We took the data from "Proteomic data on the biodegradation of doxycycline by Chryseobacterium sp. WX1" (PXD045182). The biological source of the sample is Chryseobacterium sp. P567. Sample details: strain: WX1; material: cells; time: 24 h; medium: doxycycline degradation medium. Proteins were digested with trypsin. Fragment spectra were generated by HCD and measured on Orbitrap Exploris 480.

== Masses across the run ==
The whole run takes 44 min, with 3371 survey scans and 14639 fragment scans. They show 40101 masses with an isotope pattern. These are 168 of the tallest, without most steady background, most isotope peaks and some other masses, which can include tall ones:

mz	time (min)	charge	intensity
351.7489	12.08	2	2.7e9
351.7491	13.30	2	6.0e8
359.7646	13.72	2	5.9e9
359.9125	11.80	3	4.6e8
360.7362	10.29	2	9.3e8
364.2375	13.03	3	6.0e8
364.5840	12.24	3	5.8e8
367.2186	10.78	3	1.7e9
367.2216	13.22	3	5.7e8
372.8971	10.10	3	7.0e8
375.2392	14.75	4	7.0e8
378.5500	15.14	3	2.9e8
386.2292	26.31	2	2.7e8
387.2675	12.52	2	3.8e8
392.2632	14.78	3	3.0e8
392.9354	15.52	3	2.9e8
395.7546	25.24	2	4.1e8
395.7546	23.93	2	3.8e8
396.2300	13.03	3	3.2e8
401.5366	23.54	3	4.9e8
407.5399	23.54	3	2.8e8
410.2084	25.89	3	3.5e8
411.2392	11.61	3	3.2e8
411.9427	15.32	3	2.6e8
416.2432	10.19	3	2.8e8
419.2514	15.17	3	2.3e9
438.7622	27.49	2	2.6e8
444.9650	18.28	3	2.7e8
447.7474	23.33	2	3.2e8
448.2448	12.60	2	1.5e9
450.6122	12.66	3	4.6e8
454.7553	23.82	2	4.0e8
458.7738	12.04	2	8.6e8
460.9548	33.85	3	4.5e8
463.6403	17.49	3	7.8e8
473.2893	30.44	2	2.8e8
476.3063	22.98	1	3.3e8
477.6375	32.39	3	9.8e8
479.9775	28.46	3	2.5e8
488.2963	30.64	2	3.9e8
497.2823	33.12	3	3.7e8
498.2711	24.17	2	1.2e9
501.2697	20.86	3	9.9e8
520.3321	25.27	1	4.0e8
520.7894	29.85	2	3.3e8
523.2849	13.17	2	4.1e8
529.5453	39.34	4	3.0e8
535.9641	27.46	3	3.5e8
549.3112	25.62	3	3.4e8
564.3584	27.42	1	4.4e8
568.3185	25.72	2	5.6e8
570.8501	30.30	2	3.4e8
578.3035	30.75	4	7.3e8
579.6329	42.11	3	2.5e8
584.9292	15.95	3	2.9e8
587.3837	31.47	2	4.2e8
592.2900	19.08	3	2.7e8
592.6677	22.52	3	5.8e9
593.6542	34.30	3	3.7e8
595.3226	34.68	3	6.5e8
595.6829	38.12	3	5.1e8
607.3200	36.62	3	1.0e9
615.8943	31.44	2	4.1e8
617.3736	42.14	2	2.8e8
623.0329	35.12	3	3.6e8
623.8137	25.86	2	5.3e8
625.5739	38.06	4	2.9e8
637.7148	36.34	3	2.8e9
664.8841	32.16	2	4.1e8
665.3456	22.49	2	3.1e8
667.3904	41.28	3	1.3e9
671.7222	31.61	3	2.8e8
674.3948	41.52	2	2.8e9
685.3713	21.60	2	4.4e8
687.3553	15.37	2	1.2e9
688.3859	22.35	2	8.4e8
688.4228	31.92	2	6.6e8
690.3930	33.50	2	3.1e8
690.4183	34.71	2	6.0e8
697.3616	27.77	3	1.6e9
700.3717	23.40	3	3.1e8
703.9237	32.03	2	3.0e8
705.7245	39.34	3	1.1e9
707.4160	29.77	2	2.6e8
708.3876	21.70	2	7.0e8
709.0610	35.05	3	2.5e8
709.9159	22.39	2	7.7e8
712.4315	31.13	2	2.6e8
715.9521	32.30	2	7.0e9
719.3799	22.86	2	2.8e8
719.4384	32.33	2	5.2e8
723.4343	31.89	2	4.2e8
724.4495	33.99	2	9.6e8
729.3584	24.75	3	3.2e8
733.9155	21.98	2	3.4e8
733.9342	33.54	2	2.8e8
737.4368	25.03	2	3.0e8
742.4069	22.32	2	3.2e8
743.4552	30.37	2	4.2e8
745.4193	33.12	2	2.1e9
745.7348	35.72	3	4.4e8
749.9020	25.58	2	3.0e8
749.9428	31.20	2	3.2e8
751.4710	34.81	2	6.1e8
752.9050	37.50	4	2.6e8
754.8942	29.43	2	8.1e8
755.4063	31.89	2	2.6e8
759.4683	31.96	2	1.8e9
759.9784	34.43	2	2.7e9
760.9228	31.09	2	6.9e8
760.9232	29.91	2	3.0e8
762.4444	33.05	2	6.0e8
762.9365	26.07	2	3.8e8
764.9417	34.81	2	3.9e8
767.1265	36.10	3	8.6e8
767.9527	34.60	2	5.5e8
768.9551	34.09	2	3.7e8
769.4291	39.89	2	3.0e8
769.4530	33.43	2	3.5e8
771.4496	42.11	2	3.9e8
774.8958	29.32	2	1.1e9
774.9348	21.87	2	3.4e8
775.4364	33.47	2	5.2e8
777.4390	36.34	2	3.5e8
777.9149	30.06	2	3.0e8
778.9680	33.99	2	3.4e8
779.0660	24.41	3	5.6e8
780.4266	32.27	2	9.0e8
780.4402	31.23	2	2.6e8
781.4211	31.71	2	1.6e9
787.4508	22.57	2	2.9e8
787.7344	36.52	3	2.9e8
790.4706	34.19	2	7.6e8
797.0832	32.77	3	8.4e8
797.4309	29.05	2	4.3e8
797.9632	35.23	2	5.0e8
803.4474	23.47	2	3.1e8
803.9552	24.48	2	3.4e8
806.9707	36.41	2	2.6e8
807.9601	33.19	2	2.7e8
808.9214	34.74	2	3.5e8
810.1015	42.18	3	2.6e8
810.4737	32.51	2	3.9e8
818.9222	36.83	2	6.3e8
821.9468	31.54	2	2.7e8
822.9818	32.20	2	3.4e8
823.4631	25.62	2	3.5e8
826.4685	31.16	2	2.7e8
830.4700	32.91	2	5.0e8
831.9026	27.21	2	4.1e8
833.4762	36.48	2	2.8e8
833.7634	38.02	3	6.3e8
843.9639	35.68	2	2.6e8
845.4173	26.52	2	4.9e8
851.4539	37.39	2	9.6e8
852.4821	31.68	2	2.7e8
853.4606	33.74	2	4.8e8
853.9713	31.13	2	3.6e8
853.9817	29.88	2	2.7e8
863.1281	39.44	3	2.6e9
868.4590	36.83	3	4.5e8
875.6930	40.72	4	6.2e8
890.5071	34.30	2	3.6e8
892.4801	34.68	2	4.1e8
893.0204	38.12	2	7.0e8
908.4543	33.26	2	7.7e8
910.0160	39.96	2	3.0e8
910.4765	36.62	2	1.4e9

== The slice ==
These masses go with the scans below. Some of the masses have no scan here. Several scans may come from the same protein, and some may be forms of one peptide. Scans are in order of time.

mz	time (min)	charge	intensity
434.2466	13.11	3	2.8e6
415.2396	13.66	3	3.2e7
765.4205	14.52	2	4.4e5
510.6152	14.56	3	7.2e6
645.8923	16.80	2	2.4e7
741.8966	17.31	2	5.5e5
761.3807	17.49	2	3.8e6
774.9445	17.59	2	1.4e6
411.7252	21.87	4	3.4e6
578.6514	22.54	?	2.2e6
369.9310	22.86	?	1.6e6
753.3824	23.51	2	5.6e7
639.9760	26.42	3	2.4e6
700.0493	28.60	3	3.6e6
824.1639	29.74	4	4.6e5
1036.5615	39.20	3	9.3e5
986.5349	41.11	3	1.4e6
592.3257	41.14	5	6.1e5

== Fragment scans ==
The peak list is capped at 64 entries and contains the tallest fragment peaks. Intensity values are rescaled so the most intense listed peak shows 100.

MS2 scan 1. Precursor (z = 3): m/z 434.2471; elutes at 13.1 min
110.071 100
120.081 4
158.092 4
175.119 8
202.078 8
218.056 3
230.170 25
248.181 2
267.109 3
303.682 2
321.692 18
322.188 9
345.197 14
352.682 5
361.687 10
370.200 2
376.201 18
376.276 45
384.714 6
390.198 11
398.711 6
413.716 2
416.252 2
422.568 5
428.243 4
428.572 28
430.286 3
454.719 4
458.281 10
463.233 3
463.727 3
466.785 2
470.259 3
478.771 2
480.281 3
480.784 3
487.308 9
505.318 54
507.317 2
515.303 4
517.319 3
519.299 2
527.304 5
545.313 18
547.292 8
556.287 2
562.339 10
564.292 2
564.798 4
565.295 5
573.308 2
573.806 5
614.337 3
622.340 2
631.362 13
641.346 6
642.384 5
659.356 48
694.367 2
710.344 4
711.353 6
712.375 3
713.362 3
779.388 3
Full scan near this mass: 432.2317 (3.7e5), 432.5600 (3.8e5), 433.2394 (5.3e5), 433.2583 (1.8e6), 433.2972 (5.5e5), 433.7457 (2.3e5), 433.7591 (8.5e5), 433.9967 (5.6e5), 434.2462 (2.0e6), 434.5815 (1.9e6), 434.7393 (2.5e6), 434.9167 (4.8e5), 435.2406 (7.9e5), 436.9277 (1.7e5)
Ranking:
1. [TMT6plex]-DLSNHEK[TMT6plex] (prob. 0.99)
From: Sigma-54-dependent Fis family transcriptional regulator (EU348_13635, A0A411DP93, Chryseobacterium indologenes)
Annotation:
110.071,immonium H
505.318,y2
659.356,b4
376.276,y1
428.572,p-17^3+
230.170,cleaved tag
321.692,y3^2+
545.313,b3
345.197,b1
631.362,a4
390.198,b5-17^2+
458.281,b2
487.308,y2-18
398.711,b5^2+
641.346,b4-18
527.304,b3-18
642.384,y3
454.719,b6-17^2+
428.243,p-18^3+
430.286,a2
779.388,b5-17
470.259,y6-17^2+
517.319,a3
463.233,b6^2+
267.109,int HE
370.200,y4-17^2+
478.771,y6^2+
413.716,y5-17^2+

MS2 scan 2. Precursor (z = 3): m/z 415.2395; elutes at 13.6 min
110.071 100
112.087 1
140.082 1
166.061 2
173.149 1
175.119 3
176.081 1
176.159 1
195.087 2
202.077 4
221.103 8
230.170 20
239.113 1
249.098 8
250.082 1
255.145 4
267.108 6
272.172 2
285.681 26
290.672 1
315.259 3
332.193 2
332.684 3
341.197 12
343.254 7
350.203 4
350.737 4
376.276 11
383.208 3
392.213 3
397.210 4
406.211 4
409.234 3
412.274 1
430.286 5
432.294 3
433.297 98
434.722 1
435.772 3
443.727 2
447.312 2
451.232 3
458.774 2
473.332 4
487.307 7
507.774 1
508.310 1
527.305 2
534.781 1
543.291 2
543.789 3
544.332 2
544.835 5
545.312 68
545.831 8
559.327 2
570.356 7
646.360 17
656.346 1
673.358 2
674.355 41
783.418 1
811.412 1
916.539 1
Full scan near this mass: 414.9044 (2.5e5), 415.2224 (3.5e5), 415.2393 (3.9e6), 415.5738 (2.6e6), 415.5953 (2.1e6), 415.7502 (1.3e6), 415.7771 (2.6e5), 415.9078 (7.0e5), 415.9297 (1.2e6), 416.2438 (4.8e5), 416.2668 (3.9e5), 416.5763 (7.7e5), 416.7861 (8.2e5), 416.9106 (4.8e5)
Ranking:
1. [TMT6plex]-LSDEHGK[TMT6plex] (prob. 0.99)
From: Nicotinate phosphoribosyltransferase (pncB, A0A411DNK0, Chryseobacterium indologenes)
Annotation:
110.071,immonium H
433.297,y2
545.312,b3
674.355,b4
285.681,y3^2+
230.170,cleaved tag
646.360,a4
341.197,y4-18^2+
376.276,y1
249.098,int EH-18
570.356,y3
343.254,b1
267.108,int EH
430.286,b2
350.203,y4^2+
397.210,b5-18^2+
406.211,b5^2+
315.259,a1
451.232,y6^2+
409.234,p-18^3+
527.305,b3-18
195.087,int HG
656.346,b4-18
434.722,b6^2+
239.113,int EH-28
811.412,b5
412.274,b2-18
783.418,a5

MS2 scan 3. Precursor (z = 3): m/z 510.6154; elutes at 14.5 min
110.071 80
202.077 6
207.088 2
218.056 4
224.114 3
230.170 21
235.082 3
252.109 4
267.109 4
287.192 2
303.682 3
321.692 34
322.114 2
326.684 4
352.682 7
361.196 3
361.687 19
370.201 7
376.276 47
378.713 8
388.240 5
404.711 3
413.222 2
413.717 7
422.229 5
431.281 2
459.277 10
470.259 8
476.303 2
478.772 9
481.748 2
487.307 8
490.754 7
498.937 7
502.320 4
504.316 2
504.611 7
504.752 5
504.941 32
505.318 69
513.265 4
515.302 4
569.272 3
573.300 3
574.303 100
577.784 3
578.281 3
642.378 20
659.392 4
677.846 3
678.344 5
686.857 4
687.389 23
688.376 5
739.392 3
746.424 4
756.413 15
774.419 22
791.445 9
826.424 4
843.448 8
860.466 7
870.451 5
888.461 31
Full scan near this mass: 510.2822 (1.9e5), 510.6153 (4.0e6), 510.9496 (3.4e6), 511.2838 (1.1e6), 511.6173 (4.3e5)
Relative to scan 1, this peptide measures about 229.10 Da heavier. The peaks in common include scan 1's y1, y2, y3, y3^2+ and y6^2+. Moved by the same mass, divided by the ion's charge: scan 1's b1 to 574.303 (b4 here), b2 to 687.389 (b5 here), b3 to 774.419 (b6 here), b4 to 888.461 (b7 here), b5^2+ to 513.265 (b8^2+ here).
Ranking:
1. [TMT6plex]-GTADLSNHEK[TMT6plex] (prob. 0.99)
From: Sigma-54-dependent Fis family transcriptional regulator (EU348_13635, A0A411DP93, Chryseobacterium indologenes)
Annotation:
574.303,b4
110.071,immonium H
505.318,y2
376.276,y1
321.692,y3^2+
504.941,p-17^3+
888.461,b7
687.389,b5
774.419,b6
230.170,cleaved tag
642.378,y3
756.413,y4
459.277,b3
478.772,y6^2+
487.307,y2-18
843.448,y5
378.713,y4^2+
470.259,y6-17^2+
370.201,y4-17^2+
860.466,a7
504.611,p-18^3+
413.717,y5-17^2+
870.451,b7-18
422.229,y5^2+
388.240,b2
504.752,b8-17^2+
746.424,a6
826.424,y5-17
267.109,int HE
513.265,b8^2+
252.109,int NH
659.392,a5
578.281,b9^2+ 13C
739.392,y4-17
569.272,b9-17^2+
577.784,b9^2+
224.114,int NH-28
287.192,b1
431.281,a3
413.222,y5-18^2+

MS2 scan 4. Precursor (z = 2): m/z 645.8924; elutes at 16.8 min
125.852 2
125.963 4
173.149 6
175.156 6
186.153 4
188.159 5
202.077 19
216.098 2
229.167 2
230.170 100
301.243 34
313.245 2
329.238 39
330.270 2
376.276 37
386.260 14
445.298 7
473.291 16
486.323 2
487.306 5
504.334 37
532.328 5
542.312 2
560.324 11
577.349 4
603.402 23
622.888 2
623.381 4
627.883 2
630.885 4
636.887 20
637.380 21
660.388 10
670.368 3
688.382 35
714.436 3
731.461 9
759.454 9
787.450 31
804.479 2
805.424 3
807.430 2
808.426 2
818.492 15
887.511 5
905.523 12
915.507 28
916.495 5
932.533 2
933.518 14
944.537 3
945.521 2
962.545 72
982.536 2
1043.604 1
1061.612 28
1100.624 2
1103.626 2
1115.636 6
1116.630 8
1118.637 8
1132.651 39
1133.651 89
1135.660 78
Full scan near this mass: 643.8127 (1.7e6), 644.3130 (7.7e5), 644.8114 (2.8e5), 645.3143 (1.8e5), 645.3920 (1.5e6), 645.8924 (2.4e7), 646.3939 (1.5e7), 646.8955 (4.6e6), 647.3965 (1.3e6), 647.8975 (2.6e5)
Ranking:
1. [TMT6plex]-VGSSQVQK[TMT6plex] (prob. 0.99)
From: Sigma-54-dependent Fis family transcriptional regulator (EU348_13635, A0A411DP93, Chryseobacterium indologenes)
Annotation:
230.170,cleaved tag
962.545,y7
329.238,b1
376.276,y1
504.334,y2
688.382,b5
301.243,a1
787.450,b6
915.507,b7
603.402,y3
637.380,p-17^2+
636.887,p-18^2+
473.291,b3
818.492,y5
386.260,b2
905.523,y6
560.324,b4
660.388,a5
731.461,y4
759.454,a6
445.298,a3
887.511,y6-18
487.306,y2-17
532.328,a4
670.368,b5-18
944.537,y7-18
714.436,y4-17
945.521,y7-17
486.323,y2-18
216.098,int SQ
542.312,b4-18

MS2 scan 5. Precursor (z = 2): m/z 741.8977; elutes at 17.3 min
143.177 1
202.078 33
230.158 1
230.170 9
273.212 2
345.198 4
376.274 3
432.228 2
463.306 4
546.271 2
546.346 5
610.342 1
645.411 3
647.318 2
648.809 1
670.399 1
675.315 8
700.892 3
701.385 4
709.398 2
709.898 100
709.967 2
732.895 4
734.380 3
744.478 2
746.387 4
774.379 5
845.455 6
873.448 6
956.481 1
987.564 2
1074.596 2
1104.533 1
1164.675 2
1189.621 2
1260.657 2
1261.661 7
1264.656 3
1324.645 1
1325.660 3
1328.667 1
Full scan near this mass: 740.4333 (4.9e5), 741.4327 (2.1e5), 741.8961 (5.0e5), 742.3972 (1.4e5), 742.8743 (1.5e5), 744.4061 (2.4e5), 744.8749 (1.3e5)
Ranking:
1. [TMT6plex]-DSNEVVM[Oxidation]SK[TMT6plex] (prob. 0.99)
From: Nicotinate phosphoribosyltransferase (pncB, A0A411DNK0, Chryseobacterium indologenes)
Annotation:
709.898,p-64^2+
230.170,cleaved tag
675.315,b4
873.448,b6
845.455,a6
774.379,b5
546.346,y3-64
345.198,b1
746.387,a5
463.306,y2
732.895,p-18^2+
645.411,y4-64
376.274,y1
1074.596,y8-64
546.271,b3
744.478,y5-64
647.318,a4
432.228,b2
987.564,y7-64
610.342,y3
956.481,b7-64

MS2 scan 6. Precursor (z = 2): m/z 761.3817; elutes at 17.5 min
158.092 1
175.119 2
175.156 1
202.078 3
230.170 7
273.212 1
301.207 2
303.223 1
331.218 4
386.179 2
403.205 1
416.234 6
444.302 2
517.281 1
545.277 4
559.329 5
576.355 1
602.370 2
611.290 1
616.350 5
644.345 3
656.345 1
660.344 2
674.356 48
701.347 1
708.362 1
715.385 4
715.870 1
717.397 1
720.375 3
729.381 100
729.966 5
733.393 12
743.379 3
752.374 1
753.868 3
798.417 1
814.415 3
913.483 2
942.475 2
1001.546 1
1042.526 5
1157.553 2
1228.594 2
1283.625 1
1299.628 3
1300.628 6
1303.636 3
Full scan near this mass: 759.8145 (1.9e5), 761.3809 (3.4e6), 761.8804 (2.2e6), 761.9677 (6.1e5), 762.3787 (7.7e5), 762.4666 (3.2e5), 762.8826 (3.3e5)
Ranking:
1. [TMT6plex]-ADEVAM[Oxidation]GSIGGGGR (prob. 0.90)
From: Histidine--tRNA ligase (hisS, A0AAD0YTZ6, Chryseobacterium indologenes)
Annotation:
729.381,p-64^2+
230.170,cleaved tag
416.234,b2
616.350,a4
1042.526,y12-64
545.277,b3
715.385,b5
644.345,b4
743.379,y9-64
814.415,y10-64
1157.553,y13-64
660.344,y8
913.483,y11-64
301.207,b1
942.475,b8-64
386.179,y5-17
175.119,y1
273.212,a1
517.281,a3
752.374,p-18^2+
798.417,b6-64
403.205,y5
158.092,y1-17

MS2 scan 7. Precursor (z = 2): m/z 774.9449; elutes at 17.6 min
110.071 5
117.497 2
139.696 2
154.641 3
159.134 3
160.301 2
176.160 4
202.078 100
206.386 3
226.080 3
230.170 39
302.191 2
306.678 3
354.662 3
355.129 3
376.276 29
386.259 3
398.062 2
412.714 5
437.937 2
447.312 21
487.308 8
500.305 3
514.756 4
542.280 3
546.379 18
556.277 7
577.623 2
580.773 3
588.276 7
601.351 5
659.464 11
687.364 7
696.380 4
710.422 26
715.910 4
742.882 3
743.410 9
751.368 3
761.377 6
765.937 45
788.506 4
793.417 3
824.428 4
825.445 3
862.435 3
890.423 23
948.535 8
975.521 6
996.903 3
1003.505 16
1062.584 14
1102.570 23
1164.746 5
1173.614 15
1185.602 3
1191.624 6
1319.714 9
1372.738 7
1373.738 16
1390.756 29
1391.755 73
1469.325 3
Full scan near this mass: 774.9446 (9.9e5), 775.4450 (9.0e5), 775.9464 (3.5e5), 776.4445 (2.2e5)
Ranking:
1. EK[TMT6plex]NC[Carbamidomethyl]EIVAK[TMT6plex] (prob. 0.99)
From: Small ribosomal subunit protein bS6 (rpsF, A0A411DL44, Chryseobacterium indologenes)
Annotation:
765.937,p-18^2+
230.170,cleaved tag
376.276,y1
710.422,y8^2+
890.423,b5
1102.570,b7
447.312,y2
546.379,y3
1003.505,b6
1173.614,b8
1062.584,y7
659.464,y4
948.535,y6
487.308,b2
761.377,b4
601.351,b3
788.506,y5

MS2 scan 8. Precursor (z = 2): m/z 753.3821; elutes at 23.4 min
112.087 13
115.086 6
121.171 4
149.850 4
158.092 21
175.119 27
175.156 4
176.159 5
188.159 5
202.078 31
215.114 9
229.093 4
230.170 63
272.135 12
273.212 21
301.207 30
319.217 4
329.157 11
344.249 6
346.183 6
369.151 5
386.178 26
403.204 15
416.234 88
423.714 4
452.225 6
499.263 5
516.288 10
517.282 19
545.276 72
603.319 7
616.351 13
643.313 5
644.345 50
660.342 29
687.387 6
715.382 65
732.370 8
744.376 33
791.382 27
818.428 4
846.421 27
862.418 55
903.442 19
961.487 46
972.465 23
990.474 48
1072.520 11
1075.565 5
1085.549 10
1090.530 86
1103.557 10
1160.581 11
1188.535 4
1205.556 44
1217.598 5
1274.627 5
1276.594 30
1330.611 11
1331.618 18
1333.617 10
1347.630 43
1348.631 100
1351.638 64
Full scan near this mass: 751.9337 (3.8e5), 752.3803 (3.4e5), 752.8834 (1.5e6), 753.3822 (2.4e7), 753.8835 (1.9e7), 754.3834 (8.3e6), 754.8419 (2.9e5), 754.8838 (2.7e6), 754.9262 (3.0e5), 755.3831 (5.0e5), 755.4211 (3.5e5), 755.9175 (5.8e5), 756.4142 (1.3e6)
Relative to scan 6, this peptide measures about 16.00 Da lighter. The peaks in common include that scan's b1, b2, b3, b4, b5, y1, y5 and y8.
Ranking:
1. [TMT6plex]-ADEVAMGSIGGGGR (prob. 0.99)
From: Histidine--tRNA ligase (hisS, A0AAD0YTZ6, Chryseobacterium indologenes)
Annotation:
416.234,b2
1090.530,y12
545.276,b3
715.382,b5
230.170,cleaved tag
862.418,y10
644.345,b4
990.474,b8
961.487,y11
1205.556,y13
744.376,p-18^2+
301.207,b1
660.342,y8
175.119,y1
791.382,y9
846.421,b6
386.178,y5-17
972.465,b8-18
273.212,a1
158.092,y1-17
903.442,b7
517.282,a3
403.204,y5
616.351,a4
112.087,immonium R-17
272.135,y3-17
1072.520,y12-18
1160.581,b10
329.157,y4-17
1103.557,b9
1085.549,b9-18
516.288,y6
215.114,y2-17
603.319,y7
687.387,a5
346.183,y4
1274.627,b12
1075.565,a9
499.263,y6-17
643.313,y8-17
1217.598,b11
818.428,a6
1188.535,y13-17
229.093,int GGGG

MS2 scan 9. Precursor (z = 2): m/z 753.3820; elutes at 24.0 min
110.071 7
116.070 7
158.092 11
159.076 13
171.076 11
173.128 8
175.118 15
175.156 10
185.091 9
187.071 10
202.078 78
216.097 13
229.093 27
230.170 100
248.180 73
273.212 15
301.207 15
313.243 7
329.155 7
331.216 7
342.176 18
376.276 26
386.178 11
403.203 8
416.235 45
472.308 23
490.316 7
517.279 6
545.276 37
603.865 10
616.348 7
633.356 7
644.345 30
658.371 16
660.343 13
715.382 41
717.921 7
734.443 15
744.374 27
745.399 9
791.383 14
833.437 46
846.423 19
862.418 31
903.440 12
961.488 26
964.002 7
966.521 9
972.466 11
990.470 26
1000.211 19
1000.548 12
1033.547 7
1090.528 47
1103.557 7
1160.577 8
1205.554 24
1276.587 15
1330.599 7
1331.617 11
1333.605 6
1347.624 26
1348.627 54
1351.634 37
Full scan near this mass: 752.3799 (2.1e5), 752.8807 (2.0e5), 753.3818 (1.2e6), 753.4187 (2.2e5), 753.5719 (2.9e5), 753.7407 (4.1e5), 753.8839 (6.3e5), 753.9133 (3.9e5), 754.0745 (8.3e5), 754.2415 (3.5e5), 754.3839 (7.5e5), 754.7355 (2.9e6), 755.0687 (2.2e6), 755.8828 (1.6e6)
Same precursor as scan 8. The peaks in common include scan 8's y1, y5, y8, y9, y10, y11, y12 and y13.
Ranking:
1. [TMT6plex]-ADEVAMGSIGGGGR (prob. 0.99)
From: Histidine--tRNA ligase (hisS, A0AAD0YTZ6, Chryseobacterium indologenes)
Annotation:
230.170,cleaved tag
1090.528,y12
416.235,b2
715.382,b5
545.276,b3
862.418,y10
644.345,b4
229.093,int GGGG
744.374,p-18^2+
961.488,y11
990.470,b8
1205.554,y13
846.423,b6
301.207,b1
175.118,y1
273.212,a1
791.383,y9
660.343,y8
903.440,b7
158.092,y1-17
972.466,b8-18
386.178,y5-17
1160.577,b10
403.203,y5
329.155,y4-17
616.348,a4
1103.557,b9
517.279,a3

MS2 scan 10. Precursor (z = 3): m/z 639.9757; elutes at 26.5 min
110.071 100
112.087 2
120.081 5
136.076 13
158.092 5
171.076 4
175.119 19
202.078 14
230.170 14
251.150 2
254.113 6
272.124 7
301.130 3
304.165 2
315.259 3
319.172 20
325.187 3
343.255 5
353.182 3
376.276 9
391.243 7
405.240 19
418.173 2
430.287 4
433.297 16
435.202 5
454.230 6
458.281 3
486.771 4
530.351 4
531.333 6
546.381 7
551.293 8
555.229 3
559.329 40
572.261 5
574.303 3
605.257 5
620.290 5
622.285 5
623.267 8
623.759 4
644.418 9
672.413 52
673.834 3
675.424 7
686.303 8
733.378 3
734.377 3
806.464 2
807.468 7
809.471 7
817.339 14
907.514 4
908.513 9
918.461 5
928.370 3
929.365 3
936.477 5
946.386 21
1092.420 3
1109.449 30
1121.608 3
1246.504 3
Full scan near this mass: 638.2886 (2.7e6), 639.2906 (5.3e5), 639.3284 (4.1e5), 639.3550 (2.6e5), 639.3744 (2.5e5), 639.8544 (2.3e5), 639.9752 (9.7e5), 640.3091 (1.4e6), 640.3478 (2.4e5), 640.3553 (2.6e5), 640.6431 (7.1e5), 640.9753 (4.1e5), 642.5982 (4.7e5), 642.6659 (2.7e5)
Ranking:
1. [TMT6plex]-ISELHYEMNHMER (prob. 0.99)
From: Nicotinate phosphoribosyltransferase (pncB, A0A411DNK0, Chryseobacterium indologenes)
Annotation:
110.071,immonium H
672.413,b4
559.329,b3
1109.449,y8
946.386,y7
175.119,y1
405.240,b5^2+
230.170,cleaved tag
817.339,y6
136.076,immonium Y
644.418,a4
551.293,b7^2+
686.303,y5
809.471,b5
531.333,a3
572.261,y4
435.202,y3
158.092,y1-17
343.255,b1
430.287,b2
623.759,y9^2+
486.771,b6^2+
1092.420,y8-17
929.365,y7-17
673.834,b9^2+
301.130,int HY
555.229,y8^2+
315.259,a1
928.370,y7-18
1246.504,y9
304.165,y2
251.150,int LH
112.087,immonium R-17
418.173,y3-17

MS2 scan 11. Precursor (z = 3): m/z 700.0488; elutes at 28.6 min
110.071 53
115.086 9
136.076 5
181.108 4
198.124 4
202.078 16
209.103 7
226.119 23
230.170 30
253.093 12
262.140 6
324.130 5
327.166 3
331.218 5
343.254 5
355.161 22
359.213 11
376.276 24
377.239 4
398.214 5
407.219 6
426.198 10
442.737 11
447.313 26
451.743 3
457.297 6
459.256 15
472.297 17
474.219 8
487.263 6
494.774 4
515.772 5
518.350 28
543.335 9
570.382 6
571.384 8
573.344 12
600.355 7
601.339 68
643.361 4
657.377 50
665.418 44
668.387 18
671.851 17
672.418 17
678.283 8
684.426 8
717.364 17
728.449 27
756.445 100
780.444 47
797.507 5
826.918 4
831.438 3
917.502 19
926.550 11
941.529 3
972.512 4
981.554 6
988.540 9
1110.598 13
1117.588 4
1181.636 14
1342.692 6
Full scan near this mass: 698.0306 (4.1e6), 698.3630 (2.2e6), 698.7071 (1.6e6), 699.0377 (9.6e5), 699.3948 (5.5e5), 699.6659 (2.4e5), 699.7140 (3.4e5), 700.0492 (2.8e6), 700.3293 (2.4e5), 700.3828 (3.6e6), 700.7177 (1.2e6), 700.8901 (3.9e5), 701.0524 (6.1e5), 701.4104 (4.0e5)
Ranking:
1. [TMT6plex]-ELAGGVPQEAHDFAAK[TMT6plex] (prob. 0.99)
From: NADPH-dependent oxidoreductase (EG352_00150, A0AAD0YQ75, Chryseobacterium indologenes)
Annotation:
756.445,b6
110.071,immonium H
657.377,b5
780.444,y5
665.418,y4
230.170,cleaved tag
518.350,y3
728.449,a6
447.313,y2
376.276,y1
226.119,int PQ
355.161,int PQE
917.502,y6
671.851,y10^2+
472.297,b2
717.364,b12^2+
459.256,y6^2+
1181.636,b10
1110.598,b9
253.093,int HD
359.213,b1
426.198,int PQEA
543.335,b3
988.540,y7
678.283,int PQEAHD
600.355,b4
209.103,int AH
1342.692,y10
981.554,b8
324.130,int AHD
331.218,a1
181.108,int AH-28
1117.588,y8
494.774,y7^2+
198.124,int PQ-28

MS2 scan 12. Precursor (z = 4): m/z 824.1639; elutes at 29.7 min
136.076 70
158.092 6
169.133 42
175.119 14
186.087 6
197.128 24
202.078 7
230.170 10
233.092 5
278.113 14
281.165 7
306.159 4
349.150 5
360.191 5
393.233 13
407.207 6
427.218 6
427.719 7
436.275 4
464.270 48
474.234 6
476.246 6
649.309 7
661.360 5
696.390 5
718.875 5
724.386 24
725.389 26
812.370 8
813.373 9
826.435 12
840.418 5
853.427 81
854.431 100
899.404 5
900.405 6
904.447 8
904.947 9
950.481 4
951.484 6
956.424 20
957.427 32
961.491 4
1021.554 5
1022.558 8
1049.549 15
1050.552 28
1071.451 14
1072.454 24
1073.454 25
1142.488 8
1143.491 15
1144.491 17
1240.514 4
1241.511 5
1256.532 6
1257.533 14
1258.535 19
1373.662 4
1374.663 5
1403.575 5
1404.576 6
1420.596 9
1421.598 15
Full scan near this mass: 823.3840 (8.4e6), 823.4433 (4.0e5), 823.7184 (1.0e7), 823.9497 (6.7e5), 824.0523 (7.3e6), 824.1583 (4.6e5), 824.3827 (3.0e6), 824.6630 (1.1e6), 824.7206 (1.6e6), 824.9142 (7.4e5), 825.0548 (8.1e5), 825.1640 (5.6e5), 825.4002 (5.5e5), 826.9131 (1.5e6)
Ranking:
1. [TMT6plex]-VDK[TMT6plex]DNYQN[Deamidated]NEQLPVMYNDAHASLR (prob. 0.35)
From: Uncharacterized protein (EU348_07730, A0A411DTZ7, Chryseobacterium indologenes), if the peptide is right
Annotation:
136.076,immonium Y
175.119,y1
230.170,cleaved tag
904.947,b11^2+ 13C
904.447,b11^2+
158.092,y1-17
661.360,b7^2+
1374.663,y12 13C
840.418,b10^2+
718.875,b8^2+
1373.662,y12

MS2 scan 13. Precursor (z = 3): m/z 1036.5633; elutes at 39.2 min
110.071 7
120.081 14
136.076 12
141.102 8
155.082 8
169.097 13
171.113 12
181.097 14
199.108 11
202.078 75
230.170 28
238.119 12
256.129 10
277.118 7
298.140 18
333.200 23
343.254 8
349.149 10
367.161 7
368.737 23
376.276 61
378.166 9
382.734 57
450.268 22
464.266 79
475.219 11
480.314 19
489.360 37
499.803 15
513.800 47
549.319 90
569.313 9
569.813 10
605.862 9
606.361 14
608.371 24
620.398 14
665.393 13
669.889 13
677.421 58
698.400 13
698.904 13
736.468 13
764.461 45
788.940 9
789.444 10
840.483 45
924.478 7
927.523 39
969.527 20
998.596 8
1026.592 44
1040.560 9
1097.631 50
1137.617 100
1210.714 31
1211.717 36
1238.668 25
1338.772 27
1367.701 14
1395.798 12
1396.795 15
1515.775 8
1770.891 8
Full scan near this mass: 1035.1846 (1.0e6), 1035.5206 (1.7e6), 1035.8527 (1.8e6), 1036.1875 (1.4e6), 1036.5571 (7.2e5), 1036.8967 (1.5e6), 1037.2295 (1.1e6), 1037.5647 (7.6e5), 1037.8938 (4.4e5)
Ranking:
1. [TMT6plex]-IHQGVYVALQGPTFETPAEYGMIK[TMT6plex] (prob. 0.99)
From: Purine nucleoside phosphorylase (EU348_01375, A0A411DHM4, Chryseobacterium indologenes)
Annotation:
1137.617,y8
549.319,b8^2+
464.266,b6^2+
376.276,y1
677.421,y4
382.734,b5^2+
1097.631,b8
513.800,b7^2+
764.461,b5
840.483,y5
1026.592,b7
927.523,b6
489.360,y2
1211.717,b9 13C
1210.714,b9
230.170,cleaved tag
1338.772,b10
1238.668,y9
608.371,b3
333.200,b4^2+
969.527,y6
480.314,b2
298.140,int PAE
1396.795,b11 13C
620.398,y3
120.081,immonium F
1367.701,y10
606.361,b9^2+ 13C
181.097,int PT-18
169.097,int PA
736.468,a5
665.393,b4
698.904,b11^2+ 13C
669.889,b10^2+
698.400,b11^2+
1395.798,b11
136.076,immonium Y
238.119,int GPT-18
171.113,int VA
475.219,int PTFE
199.108,int PT
569.813,y8^2+ 13C
256.129,int GPT
789.444,b13-17^2+ 13C
378.166,int TFE
605.862,b9^2+
1040.560,y7
569.313,y8^2+
788.940,b13-17^2+
998.596,a7
155.082,int GP
141.102,int PA-28
343.254,b1
110.071,immonium H
277.118,int FE

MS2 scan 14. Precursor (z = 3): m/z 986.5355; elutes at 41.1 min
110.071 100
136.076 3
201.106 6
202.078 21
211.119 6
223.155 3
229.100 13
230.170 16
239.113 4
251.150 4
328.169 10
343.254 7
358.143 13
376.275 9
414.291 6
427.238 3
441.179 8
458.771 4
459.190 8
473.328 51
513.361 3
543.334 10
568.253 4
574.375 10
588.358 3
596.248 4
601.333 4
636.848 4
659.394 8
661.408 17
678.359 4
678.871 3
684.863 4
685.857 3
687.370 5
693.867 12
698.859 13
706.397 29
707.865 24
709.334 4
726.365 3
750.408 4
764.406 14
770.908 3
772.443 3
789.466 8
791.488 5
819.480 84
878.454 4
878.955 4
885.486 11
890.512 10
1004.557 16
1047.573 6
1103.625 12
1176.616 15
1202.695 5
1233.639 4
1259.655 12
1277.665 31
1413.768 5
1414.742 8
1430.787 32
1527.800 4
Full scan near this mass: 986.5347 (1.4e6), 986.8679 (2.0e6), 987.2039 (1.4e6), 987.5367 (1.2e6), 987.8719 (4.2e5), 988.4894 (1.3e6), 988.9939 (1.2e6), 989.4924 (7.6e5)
Ranking:
1. [TMT6plex]-LAEYIPMETHLPMVVNTQSTPK[TMT6plex] (prob. 0.99)
From: Sigma-54-dependent Fis family transcriptional regulator (EU348_13635, A0A411DP93, Chryseobacterium indologenes)
Annotation:
110.071,immonium H
819.480,b5
473.328,y2
1430.787,y11
1277.665,b9
706.397,b4
707.865,b10^2+
661.408,y4
1004.557,y7
230.170,cleaved tag
1176.616,b8
764.406,b11^2+
698.859,b10-18^2+
358.143,int PME
229.100,int PM
1259.655,b9-18
1103.625,y8
574.375,y3
328.169,int PMV
543.334,b3
890.512,y6
376.275,y1
789.466,y5
459.190,int PMET
343.254,b1
1047.573,b7
201.106,int PM-28
211.119,int TH-28
414.291,b2
791.488,a5
1202.695,y9
1413.768,y11-17
878.955,b13^2+ 13C
709.334,int PMETHL
239.113,int TH
251.150,int HL
1527.800,b11
878.454,b13^2+
596.248,int PMETH
772.443,y12^2+
427.238,int PMVV
223.155,int HL-28
136.076,immonium Y

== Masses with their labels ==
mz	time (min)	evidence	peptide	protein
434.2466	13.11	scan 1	[TMT6plex]-DLSNHEK[TMT6plex]	Sigma-54-dependent Fis family transcriptional regulator (A0A411DP93)
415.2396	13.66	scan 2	[TMT6plex]-LSDEHGK[TMT6plex]	pncB
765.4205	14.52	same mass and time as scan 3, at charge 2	[TMT6plex]-GTADLSNHEK[TMT6plex]	Sigma-54-dependent Fis family transcriptional regulator (A0A411DP93)
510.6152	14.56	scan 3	[TMT6plex]-GTADLSNHEK[TMT6plex]	Sigma-54-dependent Fis family transcriptional regulator (A0A411DP93)
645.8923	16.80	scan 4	[TMT6plex]-VGSSQVQK[TMT6plex]	Sigma-54-dependent Fis family transcriptional regulator (A0A411DP93)
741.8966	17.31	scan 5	[TMT6plex]-DSNEVVM[Oxidation]SK[TMT6plex]	pncB
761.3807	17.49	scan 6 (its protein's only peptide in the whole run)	[TMT6plex]-ADEVAM[Oxidation]GSIGGGGR	hisS (rests on one peptide)
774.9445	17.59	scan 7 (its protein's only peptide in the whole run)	EK[TMT6plex]NC[Carbamidomethyl]EIVAK[TMT6plex]	rpsF (rests on one peptide)
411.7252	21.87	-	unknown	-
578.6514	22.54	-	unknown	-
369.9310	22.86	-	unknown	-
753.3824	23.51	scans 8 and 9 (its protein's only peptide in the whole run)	[TMT6plex]-ADEVAMGSIGGGGR	hisS (rests on one peptide)
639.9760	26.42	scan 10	[TMT6plex]-ISELHYEMNHMER	pncB
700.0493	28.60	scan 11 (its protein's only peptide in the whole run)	[TMT6plex]-ELAGGVPQEAHDFAAK[TMT6plex]	NADPH-dependent oxidoreductase (A0AAD0YQ75) (rests on one peptide)
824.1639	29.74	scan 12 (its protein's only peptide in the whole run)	[TMT6plex]-VDK[TMT6plex]DNYQN[Deamidated]NEQLPVMYNDAHASLR (only a guess)	Uncharacterized protein (A0A411DTZ7), if the peptide is right (rests on one peptide)
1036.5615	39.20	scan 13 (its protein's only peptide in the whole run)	[TMT6plex]-IHQGVYVALQGPTFETPAEYGMIK[TMT6plex]	Purine nucleoside phosphorylase (A0A411DHM4) (rests on one peptide)
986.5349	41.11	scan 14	[TMT6plex]-LAEYIPMETHLPMVVNTQSTPK[TMT6plex]	Sigma-54-dependent Fis family transcriptional regulator (A0A411DP93)
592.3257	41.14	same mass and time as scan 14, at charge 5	[TMT6plex]-LAEYIPMETHLPMVVNTQSTPK[TMT6plex]	Sigma-54-dependent Fis family transcriptional regulator (A0A411DP93)

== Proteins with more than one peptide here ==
- Scans 1, 3, 4 and 14: 4 peptides of Sigma-54-dependent Fis family transcriptional regulator (EU348_13635, A0A411DP93, Chryseobacterium indologenes). These scans cover residues 138-145, 255-276 and 313-322 of its 429 residues.
- Scans 2, 5 and 10: 3 peptides of Nicotinate phosphoribosyltransferase (pncB, A0A411DNK0, Chryseobacterium indologenes). These scans cover residues 128-149 and 367-373 of its 392 residues.